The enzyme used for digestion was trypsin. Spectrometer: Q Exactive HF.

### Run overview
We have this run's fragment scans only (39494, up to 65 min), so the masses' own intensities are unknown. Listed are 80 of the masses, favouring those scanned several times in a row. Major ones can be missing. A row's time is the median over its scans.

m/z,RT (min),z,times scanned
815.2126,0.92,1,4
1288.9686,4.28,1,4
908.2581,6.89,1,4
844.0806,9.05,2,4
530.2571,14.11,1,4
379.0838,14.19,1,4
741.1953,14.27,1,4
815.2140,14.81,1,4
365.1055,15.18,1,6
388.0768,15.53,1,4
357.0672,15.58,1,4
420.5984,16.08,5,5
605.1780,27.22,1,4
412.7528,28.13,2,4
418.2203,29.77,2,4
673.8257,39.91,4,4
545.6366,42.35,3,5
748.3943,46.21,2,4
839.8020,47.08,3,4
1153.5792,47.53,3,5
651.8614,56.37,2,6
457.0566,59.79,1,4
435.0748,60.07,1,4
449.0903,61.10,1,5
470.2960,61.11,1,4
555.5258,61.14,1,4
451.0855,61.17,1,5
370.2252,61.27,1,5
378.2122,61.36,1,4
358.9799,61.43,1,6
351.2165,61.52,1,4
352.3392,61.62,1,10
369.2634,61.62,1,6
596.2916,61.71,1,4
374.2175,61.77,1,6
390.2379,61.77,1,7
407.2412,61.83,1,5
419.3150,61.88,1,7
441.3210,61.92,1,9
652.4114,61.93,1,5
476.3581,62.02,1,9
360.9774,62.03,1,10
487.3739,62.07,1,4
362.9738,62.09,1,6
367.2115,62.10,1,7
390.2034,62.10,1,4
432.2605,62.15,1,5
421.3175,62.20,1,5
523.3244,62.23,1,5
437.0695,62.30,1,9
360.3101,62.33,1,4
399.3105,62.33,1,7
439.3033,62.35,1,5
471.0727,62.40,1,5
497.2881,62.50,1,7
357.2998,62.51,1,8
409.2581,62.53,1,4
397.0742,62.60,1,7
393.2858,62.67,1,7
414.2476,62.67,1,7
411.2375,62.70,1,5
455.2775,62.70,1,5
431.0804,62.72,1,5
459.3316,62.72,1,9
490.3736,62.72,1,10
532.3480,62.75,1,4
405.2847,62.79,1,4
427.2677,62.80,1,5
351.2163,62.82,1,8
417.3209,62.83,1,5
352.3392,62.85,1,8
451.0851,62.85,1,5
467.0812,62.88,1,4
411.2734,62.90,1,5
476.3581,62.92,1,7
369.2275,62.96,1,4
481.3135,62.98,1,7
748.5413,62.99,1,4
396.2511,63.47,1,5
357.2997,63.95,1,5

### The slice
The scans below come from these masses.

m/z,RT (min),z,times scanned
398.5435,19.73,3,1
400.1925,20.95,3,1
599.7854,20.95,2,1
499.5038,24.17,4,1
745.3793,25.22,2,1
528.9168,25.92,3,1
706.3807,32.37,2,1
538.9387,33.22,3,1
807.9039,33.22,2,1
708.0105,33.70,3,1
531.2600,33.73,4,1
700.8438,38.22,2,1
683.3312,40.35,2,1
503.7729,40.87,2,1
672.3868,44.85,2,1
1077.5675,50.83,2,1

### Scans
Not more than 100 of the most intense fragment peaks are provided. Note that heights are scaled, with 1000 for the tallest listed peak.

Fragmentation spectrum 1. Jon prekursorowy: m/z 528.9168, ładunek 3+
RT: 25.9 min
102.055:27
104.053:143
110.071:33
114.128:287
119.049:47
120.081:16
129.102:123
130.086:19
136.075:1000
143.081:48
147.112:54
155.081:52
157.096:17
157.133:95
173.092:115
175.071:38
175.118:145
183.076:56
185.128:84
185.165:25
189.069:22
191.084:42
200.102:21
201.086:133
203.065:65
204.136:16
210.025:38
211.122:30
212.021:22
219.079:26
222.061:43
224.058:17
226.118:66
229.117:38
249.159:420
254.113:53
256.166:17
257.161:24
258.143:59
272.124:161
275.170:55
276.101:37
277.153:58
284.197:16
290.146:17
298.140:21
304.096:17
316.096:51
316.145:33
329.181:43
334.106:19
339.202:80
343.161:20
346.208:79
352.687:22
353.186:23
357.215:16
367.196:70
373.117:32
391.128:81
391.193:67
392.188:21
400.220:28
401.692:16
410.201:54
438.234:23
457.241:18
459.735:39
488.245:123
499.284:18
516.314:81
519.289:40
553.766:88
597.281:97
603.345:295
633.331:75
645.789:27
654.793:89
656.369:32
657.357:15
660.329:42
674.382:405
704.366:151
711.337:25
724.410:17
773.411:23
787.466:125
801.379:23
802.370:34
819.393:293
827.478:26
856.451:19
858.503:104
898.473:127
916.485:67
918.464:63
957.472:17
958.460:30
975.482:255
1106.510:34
Fragment assignments: y1+ 175.118 | y2+ 290.146 | y3+ 391.193 | y4+ 519.289 | y5+ 633.331 | y6+ 704.366 | y6++ 352.687 | y7+ 819.393 | y7++ 410.201 | y8+ 918.464 | y8++ 459.735 | y9+ 975.482 | y9++ 488.245 | y10++ 553.766 | y11++ 597.281 | y12++ 654.793 | y13++ 711.337 | b2+ 277.153 | y7-H2O+ 801.379 | y7-NH3+ 802.370 | y7-NH3++ 401.692 | y9-H2O+ 957.472 | y9-NH3+ 958.460 | y12-H2O++ 645.789 | a2+ 249.159 | int GV-CO 129.102 | int GV 157.096 | int DS-CO 175.071 | int MG 189.069 | int SM-CO 191.084 | int DS 203.065 | int SM 219.079 | int LD 229.117 | int SMG 276.101 | int DSM-H2O 316.096 | int DSM 334.106 | int GVDA 343.161 | int DSMG 391.128 | M immonium 104.053 | Y immonium 136.075
Putative peptide: YLDSMGVDANKTDR 99%
Probably mixed in: EAALASGLAQK, 2+, precursor 529.80. Ions: y1+ 147.112 | b2+ 201.086 | b3+ 272.124 | y2+ 275.170 | y3+ 346.208 | y5+ 516.314 | y6+ 603.345 | y7+ 674.382 | y8+ 787.466 | y9+ 858.503

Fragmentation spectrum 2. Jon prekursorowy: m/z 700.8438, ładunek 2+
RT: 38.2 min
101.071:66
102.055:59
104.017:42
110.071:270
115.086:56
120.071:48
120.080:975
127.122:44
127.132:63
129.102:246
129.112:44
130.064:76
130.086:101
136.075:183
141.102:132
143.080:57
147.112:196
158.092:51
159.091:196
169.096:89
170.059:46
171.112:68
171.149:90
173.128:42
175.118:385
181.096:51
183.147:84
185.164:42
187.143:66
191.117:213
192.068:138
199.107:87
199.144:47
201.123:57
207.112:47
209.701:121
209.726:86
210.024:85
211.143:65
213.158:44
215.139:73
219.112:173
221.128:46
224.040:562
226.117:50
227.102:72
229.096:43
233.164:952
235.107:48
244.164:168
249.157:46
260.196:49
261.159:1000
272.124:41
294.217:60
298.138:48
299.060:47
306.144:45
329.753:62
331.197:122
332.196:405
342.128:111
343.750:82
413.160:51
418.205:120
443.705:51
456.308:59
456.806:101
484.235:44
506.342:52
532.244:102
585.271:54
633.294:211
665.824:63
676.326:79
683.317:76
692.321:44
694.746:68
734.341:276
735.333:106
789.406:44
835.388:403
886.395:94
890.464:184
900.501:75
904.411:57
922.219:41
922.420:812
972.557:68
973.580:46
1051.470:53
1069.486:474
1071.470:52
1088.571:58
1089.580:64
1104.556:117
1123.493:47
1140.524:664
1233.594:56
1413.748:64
Fragment assignments: y1+ 175.118 | y4+ 418.205 | y5+ 532.244 | y6+ 633.294 | y7+ 734.341 | y8+ 835.388 | y9+ 922.420 | y10+ 1069.486 | y11+ 1140.524 | b2+ 261.159 | b3+ 332.196 | y1-NH3+ 158.092 | y9-H2O+ 904.411 | y10-H2O+ 1051.470 | y11-NH3+ 1123.493 | a2+ 233.164 | int FA-CO 191.117 | int FS-CO 207.112 | int FA 219.112 | int FS 235.107 | int AFS 306.144 | E immonium 102.055 | F immonium 120.080 | R immonium 129.112
Putative peptide: LFAFSTTTNGGER 99%

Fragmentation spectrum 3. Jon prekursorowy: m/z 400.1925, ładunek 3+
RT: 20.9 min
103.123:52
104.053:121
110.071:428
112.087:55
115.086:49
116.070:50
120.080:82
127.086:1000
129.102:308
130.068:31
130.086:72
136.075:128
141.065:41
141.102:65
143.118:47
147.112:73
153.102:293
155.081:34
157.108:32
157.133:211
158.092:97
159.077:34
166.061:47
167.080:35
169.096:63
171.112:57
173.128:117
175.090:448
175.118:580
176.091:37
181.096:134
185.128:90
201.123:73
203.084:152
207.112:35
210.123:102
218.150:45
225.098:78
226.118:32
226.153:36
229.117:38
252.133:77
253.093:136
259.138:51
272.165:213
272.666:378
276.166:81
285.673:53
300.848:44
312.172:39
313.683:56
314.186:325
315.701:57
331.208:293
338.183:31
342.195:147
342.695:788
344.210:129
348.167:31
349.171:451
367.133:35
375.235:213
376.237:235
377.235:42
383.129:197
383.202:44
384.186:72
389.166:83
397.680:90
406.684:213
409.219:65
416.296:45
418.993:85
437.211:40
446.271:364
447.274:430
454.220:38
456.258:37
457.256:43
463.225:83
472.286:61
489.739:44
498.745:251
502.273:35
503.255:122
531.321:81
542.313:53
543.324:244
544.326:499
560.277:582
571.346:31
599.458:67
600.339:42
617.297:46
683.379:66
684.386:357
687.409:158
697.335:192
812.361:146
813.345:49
Fragment assignments: y1+ 175.118 | y3+ 331.208 | y5+ 503.255 | y5++ 252.133 | y6+ 560.277 | y7+ 697.335 | y7++ 349.171 | y8+ 812.361 | y8++ 406.684 | y9++ 463.225 | y10++ 498.745 | b2+ 203.084 | y1-H2O+ 157.108 | y1-NH3+ 158.092 | y8-H2O++ 397.680 | y9-H2O++ 454.220 | y10-H2O++ 489.739 | a2+ 175.090 | int DHGG 367.133 | int ALDH 437.211 | M immonium 104.053 | H immonium 110.071 | R-NH3 immonium 112.087 | a2+ 13C 176.091
Putative peptide: AMALDHGGDGVR 99%

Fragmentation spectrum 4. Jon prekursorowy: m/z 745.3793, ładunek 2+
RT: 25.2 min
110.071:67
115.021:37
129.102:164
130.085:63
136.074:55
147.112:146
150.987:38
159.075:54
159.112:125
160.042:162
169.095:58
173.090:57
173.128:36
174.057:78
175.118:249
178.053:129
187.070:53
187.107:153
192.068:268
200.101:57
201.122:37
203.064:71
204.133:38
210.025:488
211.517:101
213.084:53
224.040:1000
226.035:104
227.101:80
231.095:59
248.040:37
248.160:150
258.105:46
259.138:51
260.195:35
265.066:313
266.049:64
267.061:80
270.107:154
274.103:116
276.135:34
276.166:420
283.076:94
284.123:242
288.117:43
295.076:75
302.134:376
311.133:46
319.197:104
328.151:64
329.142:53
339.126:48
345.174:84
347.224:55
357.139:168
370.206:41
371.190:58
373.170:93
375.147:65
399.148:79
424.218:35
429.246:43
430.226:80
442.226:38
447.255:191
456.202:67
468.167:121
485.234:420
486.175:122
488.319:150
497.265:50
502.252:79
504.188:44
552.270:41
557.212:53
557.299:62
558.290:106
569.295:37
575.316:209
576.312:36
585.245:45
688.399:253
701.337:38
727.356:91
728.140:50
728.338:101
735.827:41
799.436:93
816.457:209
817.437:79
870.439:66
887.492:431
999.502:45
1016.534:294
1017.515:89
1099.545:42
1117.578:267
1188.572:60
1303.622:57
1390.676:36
Fragment assignments: y1+ 147.112 | y2+ 248.160 | y3+ 319.197 | y4+ 447.255 | y5+ 575.316 | y6+ 688.399 | y7+ 816.457 | y8+ 887.492 | y9+ 1016.534 | y10+ 1117.578 | y13+ 1390.676 | b2+ 187.107 | b3+ 302.134 | b4+ 373.170 | y1-H2O+ 129.102 | y1-NH3+ 130.085 | y4-H2O+ 429.246 | y4-NH3+ 430.226 | y5-H2O+ 557.299 | y5-NH3+ 558.290 | y7-NH3+ 799.436 | y9-NH3+ 999.502 | b2-H2O+ 169.095 | b3-H2O+ 284.123 | b6-H2O+ 585.245 | a2+ 159.112 | a4+ 345.174 | int DAT-H2O 270.107 | int SDA 274.103 | int DAT 288.117 | int QIQ 370.206 | int SDAT 375.147 | int EAQI 442.226
Putative peptide: VSDATEAQIQQATK 99%

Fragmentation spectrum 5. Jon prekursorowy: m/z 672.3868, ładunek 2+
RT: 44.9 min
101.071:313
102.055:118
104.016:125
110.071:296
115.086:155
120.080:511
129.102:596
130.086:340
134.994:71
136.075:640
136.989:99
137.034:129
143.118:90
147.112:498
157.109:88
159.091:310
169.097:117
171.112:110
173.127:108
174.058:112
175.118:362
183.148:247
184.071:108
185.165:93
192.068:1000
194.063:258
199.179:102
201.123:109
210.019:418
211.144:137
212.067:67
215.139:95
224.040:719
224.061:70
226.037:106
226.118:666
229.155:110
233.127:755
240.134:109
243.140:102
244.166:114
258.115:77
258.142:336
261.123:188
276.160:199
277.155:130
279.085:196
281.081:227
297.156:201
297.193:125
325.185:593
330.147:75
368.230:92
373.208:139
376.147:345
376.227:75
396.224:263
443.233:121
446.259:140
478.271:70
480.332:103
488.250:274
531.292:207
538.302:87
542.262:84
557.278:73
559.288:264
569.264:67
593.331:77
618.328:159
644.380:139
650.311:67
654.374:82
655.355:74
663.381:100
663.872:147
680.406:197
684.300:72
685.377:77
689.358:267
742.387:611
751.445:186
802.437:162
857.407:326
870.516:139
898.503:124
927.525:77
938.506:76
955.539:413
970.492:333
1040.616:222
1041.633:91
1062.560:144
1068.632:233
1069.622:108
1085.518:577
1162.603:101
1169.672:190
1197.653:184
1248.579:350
Fragment assignments: y1+ 147.112 | y2+ 276.160 | y4+ 446.259 | y5+ 593.331 | b4+ 480.332 | b6+ 680.406 | b7+ 751.445 | b7++ 376.227 | b8+ 898.503 | b9+ 955.539 | b9++ 478.271 | b10+ 1068.632 | b11+ 1197.653 | y1-H2O+ 129.102 | y1-NH3+ 130.086 | y2-H2O+ 258.142 | y11-H2O+ 1169.672 | b9-NH3+ 938.506 | a8+ 870.516 | precursor-H2O++ 663.381 | precursor-NH3++ 663.872 | E immonium 102.055 | F immonium 120.080
Putative peptide: RLPIAEAFGLEK 99%

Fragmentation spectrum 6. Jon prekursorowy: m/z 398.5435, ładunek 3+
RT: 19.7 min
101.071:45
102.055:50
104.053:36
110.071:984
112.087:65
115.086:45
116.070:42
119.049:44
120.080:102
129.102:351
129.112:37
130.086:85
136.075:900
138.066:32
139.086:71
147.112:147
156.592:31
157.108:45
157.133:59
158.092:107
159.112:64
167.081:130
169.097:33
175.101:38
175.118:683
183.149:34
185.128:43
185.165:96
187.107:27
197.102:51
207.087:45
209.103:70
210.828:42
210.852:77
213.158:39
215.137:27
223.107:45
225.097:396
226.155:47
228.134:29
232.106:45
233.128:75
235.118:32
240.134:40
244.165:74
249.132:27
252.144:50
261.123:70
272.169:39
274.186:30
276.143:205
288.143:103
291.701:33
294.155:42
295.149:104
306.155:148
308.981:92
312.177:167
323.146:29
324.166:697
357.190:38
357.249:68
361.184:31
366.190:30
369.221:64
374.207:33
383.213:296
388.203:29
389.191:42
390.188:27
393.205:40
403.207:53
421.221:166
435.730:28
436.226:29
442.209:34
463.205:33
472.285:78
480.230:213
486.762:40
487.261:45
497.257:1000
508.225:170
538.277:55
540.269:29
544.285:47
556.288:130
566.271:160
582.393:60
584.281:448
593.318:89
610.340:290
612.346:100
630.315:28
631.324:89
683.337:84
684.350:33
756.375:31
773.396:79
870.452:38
Fragment assignments: y1+ 175.118 | y2+ 312.177 | y2++ 156.592 | y3+ 383.213 | y4+ 497.257 | y4++ 249.132 | y5+ 610.340 | y6+ 773.396 | y7+ 870.452 | y7++ 435.730 | b2+ 225.097 | b3+ 324.166 | b4+ 421.221 | b5+ 584.281 | y1-H2O+ 157.108 | y1-NH3+ 158.092 | y2-NH3+ 295.149 | y3-NH3+ 366.190 | y4-NH3+ 480.230 | y5-NH3+ 593.318 | y6-NH3+ 756.375 | b2-H2O+ 207.087 | b3-H2O+ 306.155 | b4-H2O+ 403.207 | b5-H2O+ 566.271 | a2+ 197.102 | a5+ 556.288 | int SV-CO 159.112 | int SV-H2O 169.097 | int SV 187.107 | int AH 209.103 | int IN 228.134 | int PY-CO 233.128 | int PY 261.123 | int NAH 323.146 | int PYI 374.207 | int INAH 436.226 | H immonium 110.071 | R-NH3 immonium 112.087 | R immonium 129.112 | Y immonium 136.075
Putative peptide: HSVPYINAHR 99%

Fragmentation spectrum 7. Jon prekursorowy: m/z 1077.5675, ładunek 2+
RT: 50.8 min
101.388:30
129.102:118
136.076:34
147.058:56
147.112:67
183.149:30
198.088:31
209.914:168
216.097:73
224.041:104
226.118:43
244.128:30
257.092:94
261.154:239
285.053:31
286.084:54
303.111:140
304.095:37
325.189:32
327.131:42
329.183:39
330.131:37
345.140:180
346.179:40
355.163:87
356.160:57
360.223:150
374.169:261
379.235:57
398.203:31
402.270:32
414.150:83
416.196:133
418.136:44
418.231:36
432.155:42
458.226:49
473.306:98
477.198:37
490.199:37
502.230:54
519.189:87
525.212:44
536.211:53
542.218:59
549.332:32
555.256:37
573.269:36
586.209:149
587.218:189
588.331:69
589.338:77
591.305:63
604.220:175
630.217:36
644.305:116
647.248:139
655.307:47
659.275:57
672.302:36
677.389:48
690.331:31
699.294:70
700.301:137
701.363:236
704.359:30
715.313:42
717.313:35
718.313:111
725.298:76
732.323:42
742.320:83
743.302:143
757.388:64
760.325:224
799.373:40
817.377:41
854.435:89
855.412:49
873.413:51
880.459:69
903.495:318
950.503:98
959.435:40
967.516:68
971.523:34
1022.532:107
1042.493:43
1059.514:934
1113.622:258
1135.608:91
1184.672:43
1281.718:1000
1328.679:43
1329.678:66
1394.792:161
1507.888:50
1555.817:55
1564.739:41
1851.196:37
Fragment assignments: y1+ 147.112 | y4+ 402.270 | y5+ 549.332 | y6+ 677.389 | y8+ 903.495 | y10+ 1113.622 | y11+ 1184.672 | y12+ 1281.718 | y13+ 1394.792 | y14+ 1507.888 | b2+ 216.097 | b3+ 345.140 | b4+ 519.189 | b5+ 647.248 | b6+ 760.325 | b7+ 873.413 | y1-H2O+ 129.102 | b2-H2O+ 198.088 | b3-H2O+ 327.131 | b5-NH3+ 630.217 | b6-H2O+ 742.320 | b6-NH3+ 743.302 | b7-H2O+ 855.412 | int PEQ 355.163 | int IPAP 379.235 | int C[+71.0371]QI 416.196 | int NEC[+71.0371] 418.136 | int EC[+71.0371]Q 432.155 | int PEQF 502.230 | int PEQFA 573.269 | int PEQFAA 644.305
Putative peptide: TNEC[+71.0371]QIIPAPLPEQFAAIK 90%

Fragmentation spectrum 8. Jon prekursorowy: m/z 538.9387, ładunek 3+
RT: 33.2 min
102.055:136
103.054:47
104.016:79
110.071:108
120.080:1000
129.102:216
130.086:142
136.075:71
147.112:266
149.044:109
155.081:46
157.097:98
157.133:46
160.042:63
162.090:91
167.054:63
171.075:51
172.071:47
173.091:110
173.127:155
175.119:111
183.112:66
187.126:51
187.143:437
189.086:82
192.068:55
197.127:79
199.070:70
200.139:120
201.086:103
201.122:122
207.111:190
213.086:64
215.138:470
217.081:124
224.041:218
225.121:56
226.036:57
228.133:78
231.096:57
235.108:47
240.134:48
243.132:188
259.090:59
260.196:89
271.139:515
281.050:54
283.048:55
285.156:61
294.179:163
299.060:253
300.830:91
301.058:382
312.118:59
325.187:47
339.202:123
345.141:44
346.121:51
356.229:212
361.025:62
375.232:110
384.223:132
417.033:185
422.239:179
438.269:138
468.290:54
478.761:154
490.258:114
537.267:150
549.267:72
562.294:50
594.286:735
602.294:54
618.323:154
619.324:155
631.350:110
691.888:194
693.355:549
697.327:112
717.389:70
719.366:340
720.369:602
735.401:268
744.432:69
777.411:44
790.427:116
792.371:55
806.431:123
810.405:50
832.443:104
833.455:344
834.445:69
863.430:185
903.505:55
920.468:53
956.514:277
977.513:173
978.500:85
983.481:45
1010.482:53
Fragment assignments: y1+ 147.112 | y2+ 260.196 | y4+ 468.290 | y5+ 631.350 | y6+ 744.432 | y8+ 956.514 | y8++ 478.761 | b2+ 201.122 | y1-H2O+ 129.102 | y1-NH3+ 130.086 | b2-H2O+ 183.112 | a2+ 173.127 | E immonium 102.055 | H immonium 110.071 | Y immonium 136.075
Putative peptide: LSEEAEPDIYHAIK 90%

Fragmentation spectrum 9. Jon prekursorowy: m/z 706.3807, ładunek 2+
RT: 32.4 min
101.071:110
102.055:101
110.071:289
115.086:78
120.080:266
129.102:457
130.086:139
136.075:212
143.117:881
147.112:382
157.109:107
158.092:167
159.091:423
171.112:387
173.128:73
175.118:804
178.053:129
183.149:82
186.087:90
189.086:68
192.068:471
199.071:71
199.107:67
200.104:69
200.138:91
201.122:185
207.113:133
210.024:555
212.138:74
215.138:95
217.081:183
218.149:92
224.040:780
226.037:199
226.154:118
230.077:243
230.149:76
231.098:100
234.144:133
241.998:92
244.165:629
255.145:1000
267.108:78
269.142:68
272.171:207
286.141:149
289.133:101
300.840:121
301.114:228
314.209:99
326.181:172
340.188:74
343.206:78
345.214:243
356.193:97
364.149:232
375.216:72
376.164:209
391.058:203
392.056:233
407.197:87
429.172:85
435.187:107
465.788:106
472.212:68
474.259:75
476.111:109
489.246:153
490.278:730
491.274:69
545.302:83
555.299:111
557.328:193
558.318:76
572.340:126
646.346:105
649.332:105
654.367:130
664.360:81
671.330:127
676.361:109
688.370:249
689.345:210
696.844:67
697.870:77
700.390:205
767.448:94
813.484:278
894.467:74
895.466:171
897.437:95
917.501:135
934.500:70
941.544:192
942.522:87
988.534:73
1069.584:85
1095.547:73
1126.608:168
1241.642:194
Fragment assignments: y1+ 147.112 | y2+ 244.165 | y3+ 345.214 | y5+ 572.340 | y6+ 700.390 | y7+ 813.484 | y8+ 941.544 | y10+ 1069.584 | y11+ 1126.608 | y12+ 1241.642 | b2+ 171.112 | b3+ 286.141 | y1-H2O+ 129.102 | y1-NH3+ 130.086 | y2-H2O+ 226.154 | y11-NH3++ 555.299 | a2+ 143.117 | precursor-NH3++ 697.870 | int GGA 186.087 | int DGG 230.077 | int DGGA 301.114 | int LQN 356.193 | Q immonium 101.071
Putative peptide: AVDGGAQLQNLTPK 99%

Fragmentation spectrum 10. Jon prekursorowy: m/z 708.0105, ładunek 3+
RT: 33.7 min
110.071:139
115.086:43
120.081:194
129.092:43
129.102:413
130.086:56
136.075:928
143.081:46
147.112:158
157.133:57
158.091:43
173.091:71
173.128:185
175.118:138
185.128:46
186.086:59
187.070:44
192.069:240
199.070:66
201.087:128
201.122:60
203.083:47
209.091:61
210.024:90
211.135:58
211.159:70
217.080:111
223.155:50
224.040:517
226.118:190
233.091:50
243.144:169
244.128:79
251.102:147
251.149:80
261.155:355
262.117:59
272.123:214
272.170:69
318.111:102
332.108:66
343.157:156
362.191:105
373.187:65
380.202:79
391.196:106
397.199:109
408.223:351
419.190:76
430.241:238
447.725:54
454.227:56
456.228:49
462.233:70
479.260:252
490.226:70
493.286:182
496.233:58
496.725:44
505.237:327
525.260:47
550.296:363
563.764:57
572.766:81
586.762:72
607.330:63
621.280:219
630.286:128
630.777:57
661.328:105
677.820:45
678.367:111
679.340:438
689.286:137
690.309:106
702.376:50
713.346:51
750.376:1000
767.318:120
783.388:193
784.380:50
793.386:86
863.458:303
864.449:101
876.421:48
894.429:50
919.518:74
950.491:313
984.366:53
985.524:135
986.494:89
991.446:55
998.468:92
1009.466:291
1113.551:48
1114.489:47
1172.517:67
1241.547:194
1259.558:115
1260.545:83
Fragment assignments: y1+ 147.112 | y2+ 261.155 | y3+ 408.223 | y4+ 479.260 | y5+ 550.296 | y6+ 679.340 | y7+ 750.376 | y8+ 863.458 | y9+ 950.491 | y10+ 1113.551 | b2+ 243.144 | b3+ 380.202 | b4+ 493.286 | b5+ 607.330 | b6+ 678.367 | b7+ 793.386 | b7++ 397.199 | b8++ 447.725 | b9+ 1009.466 | b9++ 505.237 | b10++ 586.762 | b11+ 1259.558 | b11++ 630.286 | y1-H2O+ 129.102 | y1-NH3+ 130.086 | y2-NH3+ 244.128 | y3-NH3+ 391.196 | y4-NH3+ 462.233 | y6-H2O+ 661.328 | b2-NH3+ 226.118 | b3-H2O+ 362.191 | b8-H2O+ 876.421 | b9-H2O+ 991.446 | b9-H2O++ 496.233 | b9-NH3++ 496.725 | b11-H2O+ 1241.547 | b11-H2O++ 621.280 | b12-H2O++ 677.820 | int AA-CO 115.086 | int AA 143.081 | int IA-CO 157.133 | int NA-CO 158.091 | int AE-CO 173.091 | int SI-CO 173.128 | int IA 185.128 | int NA 186.086 | int AD 187.070 | int DT-H2O 199.070 | int AE 201.087 | int SI 201.122 | int DT 217.080 | int HI-CO 223.155 | int YS-H2O 233.091 | int YS 251.102 | int HI 251.149 | int FN 262.117 | int AEA 272.123 | int DTD 332.108 | int EAAF 419.190 | H immonium 110.071 | F immonium 120.081 | Y immonium 136.075
Putative peptide: NKHINADTDYSIAEAAFNK 99%

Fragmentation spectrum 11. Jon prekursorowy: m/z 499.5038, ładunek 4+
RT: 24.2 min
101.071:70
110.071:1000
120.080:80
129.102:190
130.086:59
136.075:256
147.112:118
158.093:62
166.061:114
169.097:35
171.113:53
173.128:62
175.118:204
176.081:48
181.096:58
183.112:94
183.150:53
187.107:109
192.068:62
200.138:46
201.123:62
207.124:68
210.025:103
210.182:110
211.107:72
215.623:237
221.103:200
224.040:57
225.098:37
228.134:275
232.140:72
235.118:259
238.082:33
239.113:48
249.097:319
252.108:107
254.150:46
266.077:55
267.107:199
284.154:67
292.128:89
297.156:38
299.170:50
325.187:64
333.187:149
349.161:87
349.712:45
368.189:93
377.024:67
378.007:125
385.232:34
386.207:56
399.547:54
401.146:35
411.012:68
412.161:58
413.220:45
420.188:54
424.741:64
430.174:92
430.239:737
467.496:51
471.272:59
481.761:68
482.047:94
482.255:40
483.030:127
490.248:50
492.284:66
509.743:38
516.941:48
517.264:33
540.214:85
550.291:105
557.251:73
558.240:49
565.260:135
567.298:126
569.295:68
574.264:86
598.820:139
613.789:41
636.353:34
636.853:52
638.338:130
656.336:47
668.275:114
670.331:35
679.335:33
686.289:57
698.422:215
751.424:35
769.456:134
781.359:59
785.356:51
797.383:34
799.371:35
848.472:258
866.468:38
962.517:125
Fragment assignments: y1+ 175.118 | y2+ 232.140 | y3+ 333.187 | y4+ 430.239 | y4++ 215.623 | y5+ 567.298 | y5++ 284.154 | y6+ 638.338 | y7+ 751.424 | y8+ 848.472 | y8++ 424.741 | y9+ 962.517 | y9++ 481.761 | y10++ 550.291 | y11++ 598.820 | y11+++ 399.547 | b2+ 267.107 | b3+ 430.174 | b5+ 686.289 | b6+ 799.371 | b9++ 574.264 | b11++ 679.335 | y1-NH3+ 158.093 | y4-NH3+ 413.220 | b2-H2O+ 249.097 | b3-H2O+ 412.161 | b4-H2O+ 540.214 | b5-H2O+ 668.275 | b6-H2O+ 781.359 | b9-H2O++ 565.260 | b10-H2O++ 613.789 | b11-H2O++ 670.331 | a2+ 239.113 | int PH-CO 207.124 | int PH 235.118 | int HN 252.108 | int YQ 292.128 | int NPL 325.187 | int PHN 349.161 | int YQQ 420.188 | Q immonium 101.071 | H immonium 110.071 | Y immonium 136.075
Putative peptide: EHYQQLPHNPLAHPTGR 99%

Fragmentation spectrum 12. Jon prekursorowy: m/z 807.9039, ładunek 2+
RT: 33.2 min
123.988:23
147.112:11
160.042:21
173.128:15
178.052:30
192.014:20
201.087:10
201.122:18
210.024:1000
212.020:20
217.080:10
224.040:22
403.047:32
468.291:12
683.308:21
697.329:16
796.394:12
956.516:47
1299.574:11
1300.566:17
The same neutral mass as scan 8, at another charge and at about the same time. Recurring here: scan 8's b2+, y1+, y4+ and y8+.
Fragment assignments: y1+ 147.112 | y4+ 468.291 | y8+ 956.516 | b2+ 201.122 | a2+ 173.128
Putative peptide: LSEEAEPDIYHAIK 90%

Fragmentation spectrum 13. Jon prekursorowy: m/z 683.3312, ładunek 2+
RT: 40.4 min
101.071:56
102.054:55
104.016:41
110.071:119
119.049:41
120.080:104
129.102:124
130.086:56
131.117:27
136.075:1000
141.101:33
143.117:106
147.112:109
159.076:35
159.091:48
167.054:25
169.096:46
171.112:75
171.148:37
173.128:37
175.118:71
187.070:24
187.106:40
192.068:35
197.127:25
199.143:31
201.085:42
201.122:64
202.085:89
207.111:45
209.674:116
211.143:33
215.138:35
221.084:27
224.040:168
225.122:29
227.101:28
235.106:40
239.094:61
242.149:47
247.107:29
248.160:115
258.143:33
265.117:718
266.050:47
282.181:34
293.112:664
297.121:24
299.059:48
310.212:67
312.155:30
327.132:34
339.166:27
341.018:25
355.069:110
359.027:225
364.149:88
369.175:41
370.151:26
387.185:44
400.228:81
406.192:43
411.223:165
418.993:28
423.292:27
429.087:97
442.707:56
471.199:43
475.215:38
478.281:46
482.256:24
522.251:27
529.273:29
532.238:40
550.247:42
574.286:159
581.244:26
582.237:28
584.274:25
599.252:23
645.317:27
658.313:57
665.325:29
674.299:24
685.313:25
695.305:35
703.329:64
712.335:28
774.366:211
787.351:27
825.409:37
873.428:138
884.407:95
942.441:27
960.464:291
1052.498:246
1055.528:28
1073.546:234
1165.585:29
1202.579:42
Fragment assignments: y1+ 147.112 | y2+ 248.160 | y3+ 411.223 | y4+ 574.286 | y5+ 703.329 | y6+ 774.366 | y7+ 873.428 | y8+ 960.464 | y9+ 1073.546 | y10+ 1202.579 | b2+ 293.112 | b3+ 406.192 | y1-H2O+ 129.102 | y1-NH3+ 130.086 | y5-H2O+ 685.313 | y9-H2O+ 1055.528 | b4-H2O+ 475.215 | b6-H2O+ 645.317 | a2+ 265.117 | int VA-CO 143.117 | int SV-H2O 169.096 | int VA 171.112 | int LS-CO 173.128 | int SV 187.106 | int AE 201.085 | int LS 201.122 | int SVA 258.143 | int YY 327.132 | int AEY 364.149 | int SVAE 387.185 | E immonium 102.054 | Y immonium 136.075
Putative peptide: YELSVAEYYTK 99%

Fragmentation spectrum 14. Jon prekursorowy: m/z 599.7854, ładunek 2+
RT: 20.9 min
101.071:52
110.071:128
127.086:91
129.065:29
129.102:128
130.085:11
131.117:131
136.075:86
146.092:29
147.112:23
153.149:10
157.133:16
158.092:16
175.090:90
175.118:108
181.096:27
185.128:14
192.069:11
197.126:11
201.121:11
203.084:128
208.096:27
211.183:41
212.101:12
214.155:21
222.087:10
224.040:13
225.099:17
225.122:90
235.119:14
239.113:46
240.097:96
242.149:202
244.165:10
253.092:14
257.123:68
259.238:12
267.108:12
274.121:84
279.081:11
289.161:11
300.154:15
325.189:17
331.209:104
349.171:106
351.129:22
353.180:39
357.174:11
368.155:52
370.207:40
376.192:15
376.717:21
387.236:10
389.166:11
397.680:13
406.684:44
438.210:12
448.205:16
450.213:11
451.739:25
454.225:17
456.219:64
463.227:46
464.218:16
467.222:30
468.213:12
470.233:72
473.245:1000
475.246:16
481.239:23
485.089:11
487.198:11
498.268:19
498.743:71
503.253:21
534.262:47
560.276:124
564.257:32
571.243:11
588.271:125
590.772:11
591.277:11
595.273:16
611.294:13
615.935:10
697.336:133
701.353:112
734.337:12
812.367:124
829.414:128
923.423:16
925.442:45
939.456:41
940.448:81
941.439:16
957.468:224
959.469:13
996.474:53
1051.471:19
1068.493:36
The same neutral mass as scan 3, in a different charge state and at about the same time. The peaks in common include scan 3's y5+, y6+, y7+, y7++, y8+, y8++, y9++ and y10++.
Fragment assignments: y1+ 175.118 | y3+ 331.209 | y5+ 503.253 | y6+ 560.276 | y7+ 697.336 | y7++ 349.171 | y8+ 812.367 | y8++ 406.684 | y9+ 925.442 | y9++ 463.227 | y10+ 996.474 | y10++ 498.743 | b2+ 203.084 | b3+ 274.121 | y1-NH3+ 158.092 | y8-H2O++ 397.680 | y9-H2O++ 454.225 | a2+ 175.090 | precursor-H2O++ 590.772 | int ALD 300.154 | H immonium 110.071 | precursor-H2O++ 13C 591.277
Putative peptide: AMALDHGGDGVR 99%
Probably mixed in: IQQQLDPSNR, 2+, precursor 599.81. Ions: b2+ 242.149 | y2+ 289.161 | b3+ 370.207 | y3+ 376.192 | y4+ 473.245 | b4+ 498.268 | y5+ 588.271 | y6+ 701.353 | y7+ 829.414 | y8+ 957.468

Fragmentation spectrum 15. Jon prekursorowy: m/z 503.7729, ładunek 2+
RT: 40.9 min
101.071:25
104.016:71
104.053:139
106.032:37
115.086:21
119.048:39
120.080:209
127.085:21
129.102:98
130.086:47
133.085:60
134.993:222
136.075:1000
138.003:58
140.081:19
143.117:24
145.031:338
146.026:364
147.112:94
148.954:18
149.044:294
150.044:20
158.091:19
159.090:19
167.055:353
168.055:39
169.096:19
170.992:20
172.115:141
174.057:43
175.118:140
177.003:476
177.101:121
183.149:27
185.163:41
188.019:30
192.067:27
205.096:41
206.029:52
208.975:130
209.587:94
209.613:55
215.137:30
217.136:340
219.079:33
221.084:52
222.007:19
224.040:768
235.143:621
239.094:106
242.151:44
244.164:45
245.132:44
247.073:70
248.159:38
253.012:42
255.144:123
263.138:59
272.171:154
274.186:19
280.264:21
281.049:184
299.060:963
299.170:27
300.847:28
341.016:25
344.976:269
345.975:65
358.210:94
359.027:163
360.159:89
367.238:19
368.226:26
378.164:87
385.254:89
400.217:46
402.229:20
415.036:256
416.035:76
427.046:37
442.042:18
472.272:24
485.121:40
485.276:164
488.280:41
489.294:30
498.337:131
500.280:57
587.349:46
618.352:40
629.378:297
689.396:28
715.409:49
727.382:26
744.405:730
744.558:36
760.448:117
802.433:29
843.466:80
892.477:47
Fragment assignments: y1+ 175.118 | y2+ 272.171 | y3+ 385.254 | y4+ 498.337 | y5+ 629.378 | y6+ 744.405 | y7+ 843.466 | b2+ 263.138 | b3+ 378.164 | y1-NH3+ 158.091 | y2-NH3+ 255.144 | y3-NH3+ 368.226 | y6-NH3+ 727.382 | a2+ 235.143 | int DML 360.159 | M immonium 104.053 | Y immonium 136.075
Putative peptide: YVDMLIPR 99%

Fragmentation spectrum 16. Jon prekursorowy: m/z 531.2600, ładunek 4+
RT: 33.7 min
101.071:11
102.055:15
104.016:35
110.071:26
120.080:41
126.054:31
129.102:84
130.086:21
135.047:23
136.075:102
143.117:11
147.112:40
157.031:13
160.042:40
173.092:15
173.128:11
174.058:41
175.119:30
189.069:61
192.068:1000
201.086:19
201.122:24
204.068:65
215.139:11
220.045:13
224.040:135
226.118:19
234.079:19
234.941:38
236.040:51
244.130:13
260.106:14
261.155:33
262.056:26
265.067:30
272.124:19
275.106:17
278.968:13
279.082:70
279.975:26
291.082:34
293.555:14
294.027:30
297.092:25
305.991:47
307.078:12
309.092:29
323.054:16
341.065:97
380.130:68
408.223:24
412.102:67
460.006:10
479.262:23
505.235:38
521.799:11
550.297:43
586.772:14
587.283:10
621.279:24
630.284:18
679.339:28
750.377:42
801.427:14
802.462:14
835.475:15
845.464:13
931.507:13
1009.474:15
Same neutral mass as scan 10, at another charge and at about the same time. Recurring here: scan 10's b11++, y1+, y2+, y3+, y4+, y5+, y6+ and y7+.
Fragment assignments: y1+ 147.112 | y2+ 261.155 | y3+ 408.223 | y4+ 479.262 | y5+ 550.297 | y6+ 679.339 | y7+ 750.377 | b9+ 1009.474 | b9++ 505.235 | b10++ 586.772 | b11++ 630.284 | y1-H2O+ 129.102 | y1-NH3+ 130.086 | y2-NH3+ 244.130 | b2-NH3+ 226.118 | b11-H2O++ 621.279 | E immonium 102.055 | H immonium 110.071 | F immonium 120.080 | Y immonium 136.075
Putative peptide: NKHINADTDYSIAEAAFNK 99%

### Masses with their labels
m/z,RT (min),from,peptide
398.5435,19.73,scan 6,HSVPYINAHR
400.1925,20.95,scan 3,AMALDHGGDGVR
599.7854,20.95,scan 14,AMALDHGGDGVR
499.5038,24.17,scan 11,EHYQQLPHNPLAHPTGR
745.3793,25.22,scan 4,VSDATEAQIQQATK
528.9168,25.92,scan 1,YLDSMGVDANKTDR
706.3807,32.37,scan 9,AVDGGAQLQNLTPK
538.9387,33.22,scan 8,LSEEAEPDIYHAIK
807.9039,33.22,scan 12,LSEEAEPDIYHAIK
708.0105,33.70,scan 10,NKHINADTDYSIAEAAFNK
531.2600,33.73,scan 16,NKHINADTDYSIAEAAFNK
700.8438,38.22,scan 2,LFAFSTTTNGGER
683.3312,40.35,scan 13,YELSVAEYYTK
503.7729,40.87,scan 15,YVDMLIPR
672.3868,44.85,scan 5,RLPIAEAFGLEK
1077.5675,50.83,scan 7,TNEC[+71.0371]QIIPAPLPEQFAAIK